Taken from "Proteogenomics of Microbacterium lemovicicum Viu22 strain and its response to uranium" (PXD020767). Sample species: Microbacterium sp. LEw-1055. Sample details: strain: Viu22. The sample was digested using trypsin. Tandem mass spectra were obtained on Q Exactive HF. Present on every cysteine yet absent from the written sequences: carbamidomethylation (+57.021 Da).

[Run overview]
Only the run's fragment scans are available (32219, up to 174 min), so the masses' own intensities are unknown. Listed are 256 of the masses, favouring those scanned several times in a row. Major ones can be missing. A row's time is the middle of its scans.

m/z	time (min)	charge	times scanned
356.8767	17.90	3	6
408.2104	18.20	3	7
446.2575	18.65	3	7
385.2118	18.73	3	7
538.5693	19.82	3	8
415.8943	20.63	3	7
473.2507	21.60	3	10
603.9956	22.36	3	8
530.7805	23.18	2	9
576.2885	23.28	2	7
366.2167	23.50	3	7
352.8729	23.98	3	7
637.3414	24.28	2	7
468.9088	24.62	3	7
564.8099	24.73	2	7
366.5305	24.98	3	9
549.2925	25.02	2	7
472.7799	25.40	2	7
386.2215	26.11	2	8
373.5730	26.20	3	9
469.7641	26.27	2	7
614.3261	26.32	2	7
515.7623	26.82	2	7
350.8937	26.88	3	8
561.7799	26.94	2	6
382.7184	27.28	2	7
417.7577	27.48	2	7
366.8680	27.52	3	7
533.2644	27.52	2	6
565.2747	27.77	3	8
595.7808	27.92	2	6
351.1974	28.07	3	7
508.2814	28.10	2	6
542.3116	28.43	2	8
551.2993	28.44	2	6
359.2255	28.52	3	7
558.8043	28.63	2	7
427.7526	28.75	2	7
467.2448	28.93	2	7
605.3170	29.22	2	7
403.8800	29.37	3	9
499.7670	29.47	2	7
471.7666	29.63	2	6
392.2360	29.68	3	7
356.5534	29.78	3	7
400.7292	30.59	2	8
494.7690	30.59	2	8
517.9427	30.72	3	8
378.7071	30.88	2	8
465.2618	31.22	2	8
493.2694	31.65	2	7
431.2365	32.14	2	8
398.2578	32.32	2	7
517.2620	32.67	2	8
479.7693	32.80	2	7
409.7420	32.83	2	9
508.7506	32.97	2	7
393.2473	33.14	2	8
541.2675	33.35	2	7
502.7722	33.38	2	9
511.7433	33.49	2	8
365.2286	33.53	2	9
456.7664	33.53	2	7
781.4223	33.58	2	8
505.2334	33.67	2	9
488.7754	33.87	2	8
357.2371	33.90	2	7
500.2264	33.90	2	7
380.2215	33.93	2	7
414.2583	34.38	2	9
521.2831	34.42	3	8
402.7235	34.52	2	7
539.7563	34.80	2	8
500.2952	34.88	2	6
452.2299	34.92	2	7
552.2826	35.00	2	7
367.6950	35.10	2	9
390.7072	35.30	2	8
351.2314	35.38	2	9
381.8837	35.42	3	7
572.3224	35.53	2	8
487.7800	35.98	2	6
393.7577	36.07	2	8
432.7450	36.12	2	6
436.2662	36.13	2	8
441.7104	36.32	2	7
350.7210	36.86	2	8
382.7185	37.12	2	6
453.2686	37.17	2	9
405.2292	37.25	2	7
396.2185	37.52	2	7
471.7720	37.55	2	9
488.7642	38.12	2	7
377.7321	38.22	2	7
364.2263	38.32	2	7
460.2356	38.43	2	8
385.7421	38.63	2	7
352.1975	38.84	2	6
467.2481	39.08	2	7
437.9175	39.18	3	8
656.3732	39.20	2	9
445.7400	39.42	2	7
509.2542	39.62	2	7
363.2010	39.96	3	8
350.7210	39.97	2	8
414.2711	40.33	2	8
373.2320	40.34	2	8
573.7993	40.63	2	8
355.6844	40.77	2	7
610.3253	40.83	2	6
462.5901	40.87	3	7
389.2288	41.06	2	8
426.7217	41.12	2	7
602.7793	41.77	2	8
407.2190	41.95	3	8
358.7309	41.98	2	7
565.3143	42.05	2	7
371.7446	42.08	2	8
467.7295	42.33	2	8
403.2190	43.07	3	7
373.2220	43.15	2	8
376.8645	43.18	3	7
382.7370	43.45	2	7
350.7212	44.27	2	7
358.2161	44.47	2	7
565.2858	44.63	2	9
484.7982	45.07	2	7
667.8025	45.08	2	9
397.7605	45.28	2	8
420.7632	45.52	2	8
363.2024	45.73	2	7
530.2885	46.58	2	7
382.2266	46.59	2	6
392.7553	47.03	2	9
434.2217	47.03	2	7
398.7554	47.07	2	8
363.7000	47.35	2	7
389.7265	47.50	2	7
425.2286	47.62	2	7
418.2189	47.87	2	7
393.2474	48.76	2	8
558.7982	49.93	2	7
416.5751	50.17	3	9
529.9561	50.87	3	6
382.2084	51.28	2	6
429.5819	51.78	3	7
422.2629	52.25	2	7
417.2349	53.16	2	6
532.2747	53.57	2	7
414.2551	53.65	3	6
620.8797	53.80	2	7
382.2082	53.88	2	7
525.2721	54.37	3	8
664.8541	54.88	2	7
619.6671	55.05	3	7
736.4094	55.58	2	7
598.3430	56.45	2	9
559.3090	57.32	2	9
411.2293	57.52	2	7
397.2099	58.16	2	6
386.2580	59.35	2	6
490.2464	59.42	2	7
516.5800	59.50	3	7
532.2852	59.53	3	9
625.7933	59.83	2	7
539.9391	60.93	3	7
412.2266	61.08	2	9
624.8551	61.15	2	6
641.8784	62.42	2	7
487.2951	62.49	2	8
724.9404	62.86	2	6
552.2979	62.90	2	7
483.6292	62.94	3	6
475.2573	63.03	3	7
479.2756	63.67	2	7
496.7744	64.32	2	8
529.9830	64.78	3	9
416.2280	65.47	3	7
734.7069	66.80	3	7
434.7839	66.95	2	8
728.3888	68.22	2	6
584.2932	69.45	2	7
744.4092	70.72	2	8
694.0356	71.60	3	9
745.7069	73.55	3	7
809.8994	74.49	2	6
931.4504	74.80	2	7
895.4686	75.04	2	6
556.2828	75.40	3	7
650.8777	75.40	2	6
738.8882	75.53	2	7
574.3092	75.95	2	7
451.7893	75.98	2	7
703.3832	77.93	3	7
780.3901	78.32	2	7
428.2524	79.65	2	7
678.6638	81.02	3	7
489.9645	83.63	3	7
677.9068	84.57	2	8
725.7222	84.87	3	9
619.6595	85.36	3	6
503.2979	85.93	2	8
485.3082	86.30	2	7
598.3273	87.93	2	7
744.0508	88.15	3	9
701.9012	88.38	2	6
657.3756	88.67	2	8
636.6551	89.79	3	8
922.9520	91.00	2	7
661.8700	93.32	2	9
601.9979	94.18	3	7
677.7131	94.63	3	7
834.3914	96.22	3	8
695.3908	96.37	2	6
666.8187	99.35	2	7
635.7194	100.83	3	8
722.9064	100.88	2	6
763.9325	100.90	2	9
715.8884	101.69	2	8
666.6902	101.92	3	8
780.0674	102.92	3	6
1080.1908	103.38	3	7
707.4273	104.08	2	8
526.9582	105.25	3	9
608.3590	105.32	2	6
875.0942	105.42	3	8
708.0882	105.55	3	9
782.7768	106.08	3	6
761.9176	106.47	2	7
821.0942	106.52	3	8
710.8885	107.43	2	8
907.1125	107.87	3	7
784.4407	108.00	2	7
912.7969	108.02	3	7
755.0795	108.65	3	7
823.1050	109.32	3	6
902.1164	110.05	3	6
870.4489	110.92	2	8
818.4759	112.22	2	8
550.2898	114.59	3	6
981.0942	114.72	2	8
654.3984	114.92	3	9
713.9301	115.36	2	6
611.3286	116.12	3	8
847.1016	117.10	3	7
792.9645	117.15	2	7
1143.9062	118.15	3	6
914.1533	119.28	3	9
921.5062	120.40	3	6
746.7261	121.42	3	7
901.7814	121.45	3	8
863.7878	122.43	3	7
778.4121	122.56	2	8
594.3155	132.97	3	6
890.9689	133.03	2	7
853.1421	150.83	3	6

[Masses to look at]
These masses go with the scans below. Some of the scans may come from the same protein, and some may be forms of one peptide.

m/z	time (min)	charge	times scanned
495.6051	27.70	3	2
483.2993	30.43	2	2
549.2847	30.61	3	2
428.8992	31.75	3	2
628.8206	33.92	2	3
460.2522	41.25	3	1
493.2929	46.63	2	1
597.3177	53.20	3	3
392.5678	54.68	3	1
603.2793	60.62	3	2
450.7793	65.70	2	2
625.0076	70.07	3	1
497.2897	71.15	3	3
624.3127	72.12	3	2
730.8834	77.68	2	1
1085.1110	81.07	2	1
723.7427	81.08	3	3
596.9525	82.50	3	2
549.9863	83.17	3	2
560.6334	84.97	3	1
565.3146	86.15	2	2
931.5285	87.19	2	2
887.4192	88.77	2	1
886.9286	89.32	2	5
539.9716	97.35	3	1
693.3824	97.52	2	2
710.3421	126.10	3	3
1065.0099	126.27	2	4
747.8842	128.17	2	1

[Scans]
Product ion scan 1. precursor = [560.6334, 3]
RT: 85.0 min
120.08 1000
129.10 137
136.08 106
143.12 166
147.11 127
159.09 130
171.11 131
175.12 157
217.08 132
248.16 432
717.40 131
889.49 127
Annotation: {"y1": 147.11, "y2": 248.16, "y6": 717.40, "y8": 889.49, "b2": 171.11, "y1-H2O": 129.10, "a2": 143.12, "int. SE": 217.08, "F immonium": 120.08}
Peptide candidates:
  VAGTSEFVTAIQLDTK - probable

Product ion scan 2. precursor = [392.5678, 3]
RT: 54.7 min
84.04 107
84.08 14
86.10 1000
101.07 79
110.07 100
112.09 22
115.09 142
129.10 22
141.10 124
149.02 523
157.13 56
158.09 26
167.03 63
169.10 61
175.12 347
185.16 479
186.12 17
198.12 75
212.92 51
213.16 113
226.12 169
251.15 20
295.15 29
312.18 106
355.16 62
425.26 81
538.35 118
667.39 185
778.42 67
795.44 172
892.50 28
Annotation: {"y1": 175.12, "y2": 312.18, "y3": 425.26, "y4": 538.35, "y5": 667.39, "y6": 795.44, "y7": 892.50, "b2": 213.16, "y1-NH3": 158.09, "y2-NH3": 295.15, "y6-NH3": 778.42, "a2": 185.16, "int. AP-CO": 141.10, "int. AP": 169.10, "int. PQ-CO": 198.12, "int. PQ": 226.12, "int. LH": 251.15, "int. PQE": 355.16, "E-H2O immonium": 84.04, "L/I immonium": 86.10, "Q immonium": 101.07, "H immonium": 110.07, "R-NH3 immonium": 112.09}
Peptide candidates:
  VIAPQELLHR - confident

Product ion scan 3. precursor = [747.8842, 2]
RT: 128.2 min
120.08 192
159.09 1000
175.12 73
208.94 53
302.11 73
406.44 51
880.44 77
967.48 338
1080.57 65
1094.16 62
Annotation: {"y1": 175.12, "y7": 880.44, "y8": 967.48, "y9": 1080.57, "int. DW": 302.11, "W immonium": 159.09}
Peptide candidates:
  LDWLSALEQYTR - probable

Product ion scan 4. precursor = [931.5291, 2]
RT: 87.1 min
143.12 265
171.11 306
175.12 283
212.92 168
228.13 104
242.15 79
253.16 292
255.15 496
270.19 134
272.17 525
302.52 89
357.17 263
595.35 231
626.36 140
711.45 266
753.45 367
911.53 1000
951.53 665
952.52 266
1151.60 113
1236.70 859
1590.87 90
Annotation: {"y1": 175.12, "y2": 272.17, "y6": 711.45, "y8": 911.53, "y11": 1236.70, "y13++": 753.45, "b2": 171.11, "b3": 242.15, "b4": 357.17, "b6": 626.36, "b9": 951.53, "b11": 1151.60, "b15": 1590.87, "y2-NH3": 255.15, "y5-NH3": 595.35, "a2": 143.12, "int. VQ": 228.13, "int. IR": 270.19}
Peptide candidates:
  GLADIRPLDAEVQVIPR - confident

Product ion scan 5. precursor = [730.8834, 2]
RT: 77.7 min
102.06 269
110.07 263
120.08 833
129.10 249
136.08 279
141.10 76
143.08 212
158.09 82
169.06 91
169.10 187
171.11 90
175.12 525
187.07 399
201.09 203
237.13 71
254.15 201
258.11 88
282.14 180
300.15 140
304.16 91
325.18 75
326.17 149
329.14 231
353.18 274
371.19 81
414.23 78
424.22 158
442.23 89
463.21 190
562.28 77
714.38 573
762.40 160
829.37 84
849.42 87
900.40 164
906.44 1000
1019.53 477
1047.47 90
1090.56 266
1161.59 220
Annotation: {"y1": 175.12, "y4": 463.21, "y5": 562.28, "y7": 762.40, "y8": 849.42, "y9": 906.44, "y10": 1019.53, "y11": 1090.56, "y12": 1161.59, "b2": 187.07, "b3": 300.15, "b4": 371.19, "b5": 442.23, "y1-NH3": 158.09, "b2-H2O": 169.06, "b3-H2O": 282.14, "b4-H2O": 353.18, "b5-H2O": 424.22, "a1": 102.06, "a5": 414.23, "int. AA": 143.08, "int. GI": 171.11}
Peptide candidates:
  EGIAAIGSSLVAGCR - confident

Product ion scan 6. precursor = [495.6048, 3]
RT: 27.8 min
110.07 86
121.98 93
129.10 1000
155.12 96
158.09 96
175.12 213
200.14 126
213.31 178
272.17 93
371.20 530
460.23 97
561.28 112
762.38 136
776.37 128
Annotation: {"y1": 175.12, "y2": 272.17, "y4": 460.23, "y5": 561.28, "y7": 776.37, "b3": 371.20, "y1-NH3": 158.09}
Peptide candidates:
  RVDPLKSQTGMPR - confident

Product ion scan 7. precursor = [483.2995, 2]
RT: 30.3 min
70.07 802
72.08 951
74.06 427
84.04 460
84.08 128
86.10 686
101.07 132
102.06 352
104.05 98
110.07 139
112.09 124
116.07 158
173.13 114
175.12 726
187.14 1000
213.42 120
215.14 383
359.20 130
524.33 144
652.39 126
Annotation: {"y1": 175.12, "y4": 524.33, "y5": 652.39, "b2": 215.14, "a1": 74.06, "a2": 187.14, "V immonium": 72.08, "Q-NH3 immonium": 84.04, "L/I immonium": 86.10, "Q immonium": 101.07, "H immonium": 110.07, "R-NH3 immonium": 112.09}
Peptide candidates:
  TLVQHVIR - confident

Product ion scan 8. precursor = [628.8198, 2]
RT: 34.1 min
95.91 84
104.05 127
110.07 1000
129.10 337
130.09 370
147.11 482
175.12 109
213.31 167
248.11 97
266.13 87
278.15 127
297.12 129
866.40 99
Annotation: {"y1": 147.11, "y2": 278.15, "b3": 266.13, "b9": 866.40, "y1-H2O": 129.10, "y1-NH3": 130.09, "b3-H2O": 248.11, "M immonium": 104.05, "H immonium": 110.07}
Peptide candidates:
  AGHTEAAVELMK - probable

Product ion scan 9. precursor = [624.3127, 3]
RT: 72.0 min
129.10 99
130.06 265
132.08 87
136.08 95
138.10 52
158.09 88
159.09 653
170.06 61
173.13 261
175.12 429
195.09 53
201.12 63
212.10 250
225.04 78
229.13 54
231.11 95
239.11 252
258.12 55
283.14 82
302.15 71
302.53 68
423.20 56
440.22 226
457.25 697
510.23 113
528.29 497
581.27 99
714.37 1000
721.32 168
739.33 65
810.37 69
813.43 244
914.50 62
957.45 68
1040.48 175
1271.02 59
Annotation: {"y1": 175.12, "y4": 457.25, "y4++": 229.13, "y5": 528.29, "y6": 714.37, "y7": 813.43, "y8": 914.50, "b2": 239.11, "b5": 510.23, "b6": 581.27, "b8": 739.33, "b9": 810.37, "b10": 957.45, "y1-NH3": 158.09, "y4-NH3": 440.22, "b8-H2O": 721.32, "b11-H2O": 1040.48, "int. TV-CO": 173.13, "int. TV": 201.12, "int. PN": 212.10, "int. WA": 258.12, "int. APN": 283.14, "W immonium": 159.09}
Peptide candidates:
  THDGVAGTAFTVWAPNAR - confident

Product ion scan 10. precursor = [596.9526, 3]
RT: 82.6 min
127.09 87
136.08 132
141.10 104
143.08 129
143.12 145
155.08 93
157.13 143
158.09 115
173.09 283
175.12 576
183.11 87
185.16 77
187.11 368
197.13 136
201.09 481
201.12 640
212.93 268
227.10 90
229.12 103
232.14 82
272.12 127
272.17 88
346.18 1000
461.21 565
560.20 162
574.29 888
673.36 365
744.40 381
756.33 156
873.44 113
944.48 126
Annotation: {"y1": 175.12, "y2": 232.14, "y3": 346.18, "y4": 461.21, "y5": 574.29, "y6": 673.36, "y7": 744.40, "y8": 873.44, "y9": 944.48, "b5": 560.20, "y1-NH3": 158.09, "b7-H2O": 756.33, "int. GP-CO": 127.09, "int. AA": 143.08, "int. GP": 155.08, "int. TA": 173.09, "int. AE": 201.09, "int. LD-CO": 201.12, "int. PE": 227.10, "int. LD": 229.12, "int. AAE": 272.12}
Peptide candidates:
  M(+15.99)EGPEITAAEAVLDNGR - confident

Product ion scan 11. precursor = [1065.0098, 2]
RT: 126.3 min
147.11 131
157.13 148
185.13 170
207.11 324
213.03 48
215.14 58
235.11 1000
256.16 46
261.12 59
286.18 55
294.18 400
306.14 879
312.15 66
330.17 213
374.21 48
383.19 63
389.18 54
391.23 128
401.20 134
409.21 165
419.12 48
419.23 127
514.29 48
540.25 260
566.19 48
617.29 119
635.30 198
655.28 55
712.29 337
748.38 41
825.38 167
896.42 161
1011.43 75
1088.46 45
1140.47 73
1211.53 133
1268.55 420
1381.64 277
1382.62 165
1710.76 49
Annotation: {"y1": 147.11, "y2": 294.18, "y3": 409.21, "y4": 540.25, "y5": 655.28, "y6": 712.29, "y7": 825.38, "y8": 896.42, "y9": 1011.43, "y10": 1140.47, "y11": 1211.53, "y12": 1268.55, "y13": 1381.64, "y16": 1710.76, "b2": 235.11, "b3": 306.14, "b4": 419.23, "b6": 635.30, "b7": 748.38, "b6-H2O": 617.29, "a2": 207.11, "a4": 391.23, "int. AL-CO": 157.13, "int. AL": 185.13, "int. LT": 215.14, "int. AAL": 256.16, "int. ALT": 286.18, "int. LTD-H2O": 312.15, "int. LTD": 330.17, "int. ALTD": 401.20, "int. GDMD": 419.12}
Peptide candidates:
  YAALTDILGAEDALGDMDFK - confident

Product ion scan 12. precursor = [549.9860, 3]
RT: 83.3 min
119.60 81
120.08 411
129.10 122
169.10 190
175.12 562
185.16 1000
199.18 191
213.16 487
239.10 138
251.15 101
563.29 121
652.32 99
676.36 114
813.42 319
Annotation: {"y1": 175.12, "y5": 563.29, "y6": 676.36, "y7": 813.42, "b2": 213.16, "a2": 185.16, "int. PA": 169.10, "int. IH": 251.15}
Peptide candidates:
  LVLIDPAIHLTATDR - probable

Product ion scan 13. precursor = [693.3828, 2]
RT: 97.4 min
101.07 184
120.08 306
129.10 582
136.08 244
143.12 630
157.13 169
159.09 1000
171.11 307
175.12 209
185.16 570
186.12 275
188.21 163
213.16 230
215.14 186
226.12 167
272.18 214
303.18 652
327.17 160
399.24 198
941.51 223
Annotation: nothing assigned
Peptide candidates: no confident match

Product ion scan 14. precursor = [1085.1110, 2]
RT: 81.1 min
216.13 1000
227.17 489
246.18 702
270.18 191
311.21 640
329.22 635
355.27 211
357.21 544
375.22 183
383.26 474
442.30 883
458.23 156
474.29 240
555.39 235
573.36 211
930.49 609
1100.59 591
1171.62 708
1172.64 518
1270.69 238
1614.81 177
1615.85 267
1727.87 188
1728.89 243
Annotation: {"y2": 246.18, "y3": 375.22, "y4": 474.29, "y5": 573.36, "y10": 930.49, "y12": 1100.59, "y13": 1171.62, "y14": 1270.69, "y17": 1614.81, "b2": 216.13, "b3": 329.22, "b4": 442.30, "b5": 555.39, "y3-H2O": 357.21, "b3-H2O": 311.21, "int. LI": 227.17, "int. KLI": 355.27}
Peptide candidates:
  SKLILTNEVAGLGGAGDVVEVK - confident

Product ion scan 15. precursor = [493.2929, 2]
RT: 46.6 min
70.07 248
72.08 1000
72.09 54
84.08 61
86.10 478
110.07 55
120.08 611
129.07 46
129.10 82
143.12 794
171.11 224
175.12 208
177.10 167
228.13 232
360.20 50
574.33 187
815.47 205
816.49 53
Annotation: {"y1": 175.12, "y3": 360.20, "y5": 574.33, "y8": 815.47, "b2": 171.11, "b3": 228.13, "a2": 143.12, "int. GA": 129.07, "V immonium": 72.08, "L/I immonium": 86.10}
Peptide candidates:
  AVGALTLANR - confident

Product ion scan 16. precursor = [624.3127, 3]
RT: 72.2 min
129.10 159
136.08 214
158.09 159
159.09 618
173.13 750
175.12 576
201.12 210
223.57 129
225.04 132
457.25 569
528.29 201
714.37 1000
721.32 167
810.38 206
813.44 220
The same precursor as scan 9 and at about the same time. The peaks in common include that scan's b9, y1, y4, y5, y6 and y7.
Annotation: {"y1": 175.12, "y4": 457.25, "y5": 528.29, "y6": 714.37, "y7": 813.44, "b9": 810.38, "y1-NH3": 158.09, "b8-H2O": 721.32, "int. TV-CO": 173.13, "int. TV": 201.12, "W immonium": 159.09}
Peptide candidates:
  THDGVAGTAFTVWAPNAR - probable

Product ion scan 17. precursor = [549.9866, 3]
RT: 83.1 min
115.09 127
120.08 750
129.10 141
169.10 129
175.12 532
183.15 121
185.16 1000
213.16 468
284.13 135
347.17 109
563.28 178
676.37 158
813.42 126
Same precursor as scan 12 and at about the same time. Recurring here: scan 12's b2, y1, y5, y6 and y7.
Annotation: {"y1": 175.12, "y5": 563.28, "y6": 676.37, "y7": 813.42, "b2": 213.16, "a2": 185.16, "int. PA": 169.10, "int. DPA": 284.13}
Peptide candidates:
  LVLIDPAIHLTATDR - probable

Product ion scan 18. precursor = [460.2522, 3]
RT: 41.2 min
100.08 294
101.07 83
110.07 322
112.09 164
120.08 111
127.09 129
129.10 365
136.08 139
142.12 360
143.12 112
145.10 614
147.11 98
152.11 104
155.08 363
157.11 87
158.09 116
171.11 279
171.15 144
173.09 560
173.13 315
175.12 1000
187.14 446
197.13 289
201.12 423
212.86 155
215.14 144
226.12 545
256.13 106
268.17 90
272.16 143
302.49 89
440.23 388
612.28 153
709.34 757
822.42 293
Annotation: {"y1": 175.12, "y4": 440.23, "y6": 612.28, "y7": 709.34, "y8": 822.42, "b2": 215.14, "y1-H2O": 157.11, "y1-NH3": 158.09, "b2-H2O": 197.13, "b3-H2O": 268.17, "a2": 187.14, "int. PG-CO": 127.09, "int. AV-CO": 143.12, "int. TA-CO": 145.10, "int. PG": 155.08, "int. AV": 171.11, "int. TA": 173.09, "int. TAV": 272.16, "H immonium": 110.07, "R-NH3 immonium": 112.09}
Peptide candidates:
  LTATAVLPGDAHGR - probable

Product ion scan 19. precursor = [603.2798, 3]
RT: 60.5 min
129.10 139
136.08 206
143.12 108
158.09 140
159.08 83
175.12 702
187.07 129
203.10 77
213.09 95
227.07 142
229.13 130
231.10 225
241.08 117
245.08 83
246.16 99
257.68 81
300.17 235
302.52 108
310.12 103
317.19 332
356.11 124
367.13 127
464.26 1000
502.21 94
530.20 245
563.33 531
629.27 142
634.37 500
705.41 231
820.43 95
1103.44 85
Annotation: {"y1": 175.12, "y2": 246.16, "y3": 317.19, "y4": 464.26, "y5": 563.33, "y6": 634.37, "y7": 705.41, "y8": 820.43, "b3": 310.12, "b4": 367.13, "b5": 530.20, "b6": 629.27, "b10": 1103.44, "y1-NH3": 158.09, "y2-NH3": 229.13, "y3-NH3": 300.17, "a5": 502.21, "int. DA-CO": 159.08, "int. DA": 187.07, "int. TE-CO": 203.10, "int. TE-H2O": 213.09, "int. ED-H2O": 227.07, "int. TE": 231.10, "int. ED": 245.08, "Y immonium": 136.08}
Peptide candidates:
  GDHGYVTEEDAAVFAAR - confident

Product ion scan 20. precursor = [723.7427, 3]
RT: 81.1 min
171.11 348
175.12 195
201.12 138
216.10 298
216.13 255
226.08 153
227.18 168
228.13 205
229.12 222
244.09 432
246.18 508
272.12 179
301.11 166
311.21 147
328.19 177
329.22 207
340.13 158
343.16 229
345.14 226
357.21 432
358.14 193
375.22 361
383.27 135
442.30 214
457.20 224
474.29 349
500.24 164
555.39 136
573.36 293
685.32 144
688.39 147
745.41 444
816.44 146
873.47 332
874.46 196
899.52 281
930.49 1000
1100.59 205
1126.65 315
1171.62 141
Same neutral mass as scan 14, in a different charge state and at about the same time. Recurring here: that scan's b5, y2, y3, y4, y5, y10, y12 and y13.
Annotation: {"y2": 246.18, "y3": 375.22, "y4": 474.29, "y5": 573.36, "y6": 688.39, "y7": 745.41, "y8": 816.44, "y9": 873.47, "y10": 930.49, "y12": 1100.59, "y13": 1171.62, "b2": 216.13, "b3": 329.22, "b4": 442.30, "b5": 555.39, "b8": 899.52, "b11": 1126.65, "y3-H2O": 357.21, "b3-H2O": 311.21, "int. VA": 171.11, "int. EV-CO": 201.12, "int. TN": 216.10, "int. NE-H2O": 226.08, "int. LI": 227.18, "int. VAG": 228.13, "int. EV": 229.12, "int. NE": 244.09, "int. GDV": 272.12, "int. GAGD": 301.11, "int. VVE": 328.19, "int. NEV": 343.16, "int. TNE": 345.14}
Peptide candidates:
  SKLILTNEVAGLGGAGDVVEVK - confident

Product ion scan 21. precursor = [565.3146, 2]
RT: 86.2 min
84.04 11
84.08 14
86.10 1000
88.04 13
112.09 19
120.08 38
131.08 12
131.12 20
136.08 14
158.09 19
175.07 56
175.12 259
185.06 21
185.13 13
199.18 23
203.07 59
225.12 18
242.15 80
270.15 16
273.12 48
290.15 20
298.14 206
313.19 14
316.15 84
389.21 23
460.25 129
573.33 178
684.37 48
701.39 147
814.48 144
Annotation: {"y1": 175.12, "y2": 290.15, "y3": 389.21, "y4": 460.25, "y5": 573.33, "y6": 701.39, "y7": 814.48, "b2": 203.07, "b3": 316.15, "y1-NH3": 158.09, "y2-NH3": 273.12, "y6-NH3": 684.37, "b2-H2O": 185.06, "b3-H2O": 298.14, "a1": 88.04, "a2": 175.07, "int. LA": 185.13, "int. LQ": 242.15, "int. QLA": 313.19, "Q-NH3 immonium": 84.04, "L/I immonium": 86.10, "R-NH3 immonium": 112.09}
Peptide candidates:
  DSILQLAVDR - confident

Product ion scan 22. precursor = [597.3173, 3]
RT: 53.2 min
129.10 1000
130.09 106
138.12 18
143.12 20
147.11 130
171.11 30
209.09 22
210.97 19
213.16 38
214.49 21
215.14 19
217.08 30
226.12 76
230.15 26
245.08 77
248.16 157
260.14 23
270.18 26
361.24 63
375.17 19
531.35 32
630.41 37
Annotation: {"y1": 147.11, "y2": 248.16, "y3": 361.24, "y5": 531.35, "y6": 630.41, "b2": 260.14, "b3": 375.17, "y1-H2O": 129.10, "y1-NH3": 130.09, "y2-H2O": 230.15, "int. VAV": 270.18}
Peptide candidates:
  MKDEAGGDDKLVAVLTK - probable

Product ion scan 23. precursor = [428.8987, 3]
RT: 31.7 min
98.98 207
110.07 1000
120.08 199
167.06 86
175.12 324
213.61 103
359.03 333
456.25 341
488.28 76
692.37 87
Annotation: {"y1": 175.12, "y4": 488.28, "y6": 692.37, "b4": 456.25, "H immonium": 110.07, "F immonium": 120.08}
Peptide candidates:
  REIGHGFLAER - probable

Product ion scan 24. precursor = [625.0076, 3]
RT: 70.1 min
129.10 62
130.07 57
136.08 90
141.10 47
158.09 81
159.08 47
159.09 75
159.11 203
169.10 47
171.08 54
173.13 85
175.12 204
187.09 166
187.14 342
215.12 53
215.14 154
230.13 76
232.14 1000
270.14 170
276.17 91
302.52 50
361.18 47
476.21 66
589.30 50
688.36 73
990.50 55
Annotation: {"y1": 175.12, "y2": 232.14, "y4": 476.21, "y5": 589.30, "y6": 688.36, "y1-NH3": 158.09, "y2-NH3": 215.12, "b2-H2O": 169.10, "b3-H2O": 270.14, "a2": 159.11, "int. TI-CO": 187.14, "int. TI": 215.14}
Peptide candidates:
  VSTITEADRIVVLEDGR - probable

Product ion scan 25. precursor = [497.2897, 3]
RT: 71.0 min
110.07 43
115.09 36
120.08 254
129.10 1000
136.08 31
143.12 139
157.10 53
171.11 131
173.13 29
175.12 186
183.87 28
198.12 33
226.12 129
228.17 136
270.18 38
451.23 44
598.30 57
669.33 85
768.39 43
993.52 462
Annotation: {"y1": 175.12, "y3": 451.23, "y3++": 226.12, "y4": 598.30, "y5": 669.33, "y6": 768.39, "y8": 993.52, "b2": 157.10, "b3": 270.18, "a2": 129.10, "int. GI-CO": 143.12, "int. GI": 171.11, "int. VK": 228.17, "F immonium": 120.08}
Peptide candidates:
  VGIVKPQVAFFER - confident

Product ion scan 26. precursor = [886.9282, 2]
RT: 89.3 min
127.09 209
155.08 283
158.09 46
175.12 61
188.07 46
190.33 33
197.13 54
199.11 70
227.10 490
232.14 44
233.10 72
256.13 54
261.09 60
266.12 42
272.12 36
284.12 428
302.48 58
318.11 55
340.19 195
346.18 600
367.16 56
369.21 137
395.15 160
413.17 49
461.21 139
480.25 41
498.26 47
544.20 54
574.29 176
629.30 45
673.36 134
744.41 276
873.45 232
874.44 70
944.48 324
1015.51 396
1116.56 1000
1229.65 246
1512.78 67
Relative to scan 10, this peptide measures about 15.99 Da lighter. The peaks in common include scan 10's y2, y3, y4, y5, y6, y7, y8 and y9. Shifted by that mass: scan 10's b5 to 544.20.
Annotation: {"y1": 175.12, "y2": 232.14, "y3": 346.18, "y4": 461.21, "y5": 574.29, "y6": 673.36, "y7": 744.41, "y8": 873.45, "y9": 944.48, "y10": 1015.51, "y11": 1116.56, "y12": 1229.65, "y15": 1512.78, "b2": 261.09, "b3": 318.11, "b5": 544.20, "y1-NH3": 158.09, "a2": 233.10, "int. GP-CO": 127.09, "int. GP": 155.08, "int. PE-CO": 199.11, "int. PE": 227.10, "int. EGP-H2O": 266.12, "int. AAE": 272.12, "int. EGP": 284.12, "int. PEI": 340.19, "int. EGPE": 413.17}
Peptide candidates:
  MEGPEITAAEAVLDNGR - confident

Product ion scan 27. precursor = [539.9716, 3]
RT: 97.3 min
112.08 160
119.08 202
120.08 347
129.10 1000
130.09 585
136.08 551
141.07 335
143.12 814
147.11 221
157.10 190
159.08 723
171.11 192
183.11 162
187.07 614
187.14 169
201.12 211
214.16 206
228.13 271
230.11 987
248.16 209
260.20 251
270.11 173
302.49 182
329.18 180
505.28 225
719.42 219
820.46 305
Annotation: {"y1": 147.11, "y2": 260.20, "y4": 505.28, "y6": 719.42, "y7": 820.46, "b2": 187.07, "y1-H2O": 129.10, "y1-NH3": 130.09, "b3-H2O": 270.11, "a2": 159.08, "int. TLN": 329.18}
Peptide candidates:
  GETQILGVTTLNMLK - probable

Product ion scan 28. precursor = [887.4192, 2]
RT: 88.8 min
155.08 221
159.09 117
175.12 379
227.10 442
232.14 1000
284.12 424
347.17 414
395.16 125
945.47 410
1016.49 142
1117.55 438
Relative to scan 26, this peptide measures about 0.98 Da heavier. Shared peaks include that scan's y1 and y2. Shifted by that mass: scan 26's y3 to 347.17, y9 to 945.47, y10 to 1016.49, y11 to 1117.55.
Annotation: {"y1": 175.12, "y2": 232.14, "y3": 347.17, "y9": 945.47, "y10": 1016.49, "y11": 1117.55, "int. GP": 155.08, "int. PE": 227.10, "int. EGP": 284.12}
Peptide candidates:
  MEGPEITAAEAVLDN(+0.98)GR - probable

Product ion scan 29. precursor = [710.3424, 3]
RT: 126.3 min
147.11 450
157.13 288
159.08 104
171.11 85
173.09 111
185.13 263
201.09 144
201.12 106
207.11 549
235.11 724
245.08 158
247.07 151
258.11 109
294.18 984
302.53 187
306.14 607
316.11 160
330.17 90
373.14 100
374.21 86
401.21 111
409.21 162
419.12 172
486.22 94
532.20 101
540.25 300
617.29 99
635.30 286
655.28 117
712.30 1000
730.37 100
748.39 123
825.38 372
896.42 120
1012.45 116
Same neutral mass as scan 11, at another charge and at about the same time. The peaks in common include that scan's y1, y2, y3, y4, y5, y6, y7 and y8.
Annotation: {"y1": 147.11, "y2": 294.18, "y3": 409.21, "y4": 540.25, "y5": 655.28, "y6": 712.30, "y7": 825.38, "y8": 896.42, "b2": 235.11, "b3": 306.14, "b6": 635.30, "b7": 748.39, "b6-H2O": 617.29, "b7-H2O": 730.37, "a2": 207.11, "int. AL-CO": 157.13, "int. LG": 171.11, "int. AE-CO": 173.09, "int. AL": 185.13, "int. AE": 201.09, "int. ED": 245.08, "int. DM": 247.07, "int. GAE": 258.11, "int. AED": 316.11, "int. LTD": 330.17, "int. GAED": 373.14, "int. ALTD": 401.21, "int. GDMD": 419.12}
Peptide candidates:
  YAALTDILGAEDALGDMDFK - confident

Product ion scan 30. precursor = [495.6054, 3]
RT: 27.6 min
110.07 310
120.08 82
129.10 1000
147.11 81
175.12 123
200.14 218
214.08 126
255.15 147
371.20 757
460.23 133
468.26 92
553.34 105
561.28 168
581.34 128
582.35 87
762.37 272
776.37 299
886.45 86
Same precursor as scan 6 and at about the same time. Shared peaks include scan 6's b3, y1, y4, y5 and y7.
Annotation: {"y1": 175.12, "y4": 460.23, "y5": 561.28, "y7": 776.37, "b3": 371.20, "b4": 468.26, "b5": 581.34, "y2-NH3": 255.15, "y8-H2O": 886.45, "a5": 553.34}
Peptide candidates:
  RVDPLKSQTGMPR - confident

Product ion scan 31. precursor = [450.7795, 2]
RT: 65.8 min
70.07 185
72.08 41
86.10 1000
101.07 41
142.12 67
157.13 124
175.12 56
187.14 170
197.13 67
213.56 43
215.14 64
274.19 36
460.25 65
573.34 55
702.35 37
Annotation: {"y2": 274.19, "y4": 460.25, "y5": 573.34, "b2": 215.14, "b2-H2O": 197.13, "a2": 187.14, "V immonium": 72.08, "L/I immonium": 86.10}
Peptide candidates:
  LTLLADRV - confident

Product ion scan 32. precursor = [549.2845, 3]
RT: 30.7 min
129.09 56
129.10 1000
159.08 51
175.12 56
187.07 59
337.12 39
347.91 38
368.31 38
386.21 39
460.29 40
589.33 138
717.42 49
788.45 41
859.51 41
Annotation: {"y1": 175.12, "y4": 460.29, "y5": 589.33, "y6": 717.42, "y7": 788.45, "y8": 859.51, "y7-NH3++": 386.21}
Peptide candidates:
  LKDADEDAAKEIATR - probable

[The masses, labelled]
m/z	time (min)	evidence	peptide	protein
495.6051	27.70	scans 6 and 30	RVDPLKSQTGMPR	-
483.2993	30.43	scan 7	TLVQHVIR	-
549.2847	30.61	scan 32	LKDADEDAAKEIATR	-
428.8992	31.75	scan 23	REIGHGFLAER	pnp
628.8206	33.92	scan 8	AGHTEAAVELMK	-
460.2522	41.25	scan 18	LTATAVLPGDAHGR	-
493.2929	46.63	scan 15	AVGALTLANR	DUF58 domain-containing protein (A0AAD3ZY18)
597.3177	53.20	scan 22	MKDEAGGDDKLVAVLTK	-
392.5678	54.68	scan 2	VIAPQELLHR	-
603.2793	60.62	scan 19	GDHGYVTEEDAAVFAAR	-
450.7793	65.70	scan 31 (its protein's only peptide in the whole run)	LTLLADRV	SAM-dependent methyltransferase (A0A147F0E4) (rests on one peptide)
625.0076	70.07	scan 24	VSTITEADRIVVLEDGR	-
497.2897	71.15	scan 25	VGIVKPQVAFFER	-
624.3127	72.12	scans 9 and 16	THDGVAGTAFTVWAPNAR	-
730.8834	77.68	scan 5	EGIAAIGSSLVAGCR	-
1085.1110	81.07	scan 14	SKLILTNEVAGLGGAGDVVEVK	-
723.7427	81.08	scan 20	SKLILTNEVAGLGGAGDVVEVK	-
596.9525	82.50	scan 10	M(+15.99)EGPEITAAEAVLDNGR	pnp
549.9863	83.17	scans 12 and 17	LVLIDPAIHLTATDR	-
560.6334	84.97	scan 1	VAGTSEFVTAIQLDTK	a variant or close relative of pnp
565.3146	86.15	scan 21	DSILQLAVDR	-
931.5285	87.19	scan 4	GLADIRPLDAEVQVIPR	pnp
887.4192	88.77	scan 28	MEGPEITAAEAVLDN(+0.98)GR	pnp
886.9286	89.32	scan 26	MEGPEITAAEAVLDNGR	pnp
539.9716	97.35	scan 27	GETQILGVTTLNMLK	pnp
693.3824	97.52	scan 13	unknown	-
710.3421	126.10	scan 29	YAALTDILGAEDALGDMDFK	pnp
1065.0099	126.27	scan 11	YAALTDILGAEDALGDMDFK	pnp
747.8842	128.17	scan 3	LDWLSALEQYTR	-

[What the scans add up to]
- Scans 1, 4, 10, 11, 23, 26, 27, 28 and 29: 6 peptides of Polyribonucleotide nucleotidyltransferase (pnp, A0A147FAR1, Microbacterium testaceum) or of its close relatives.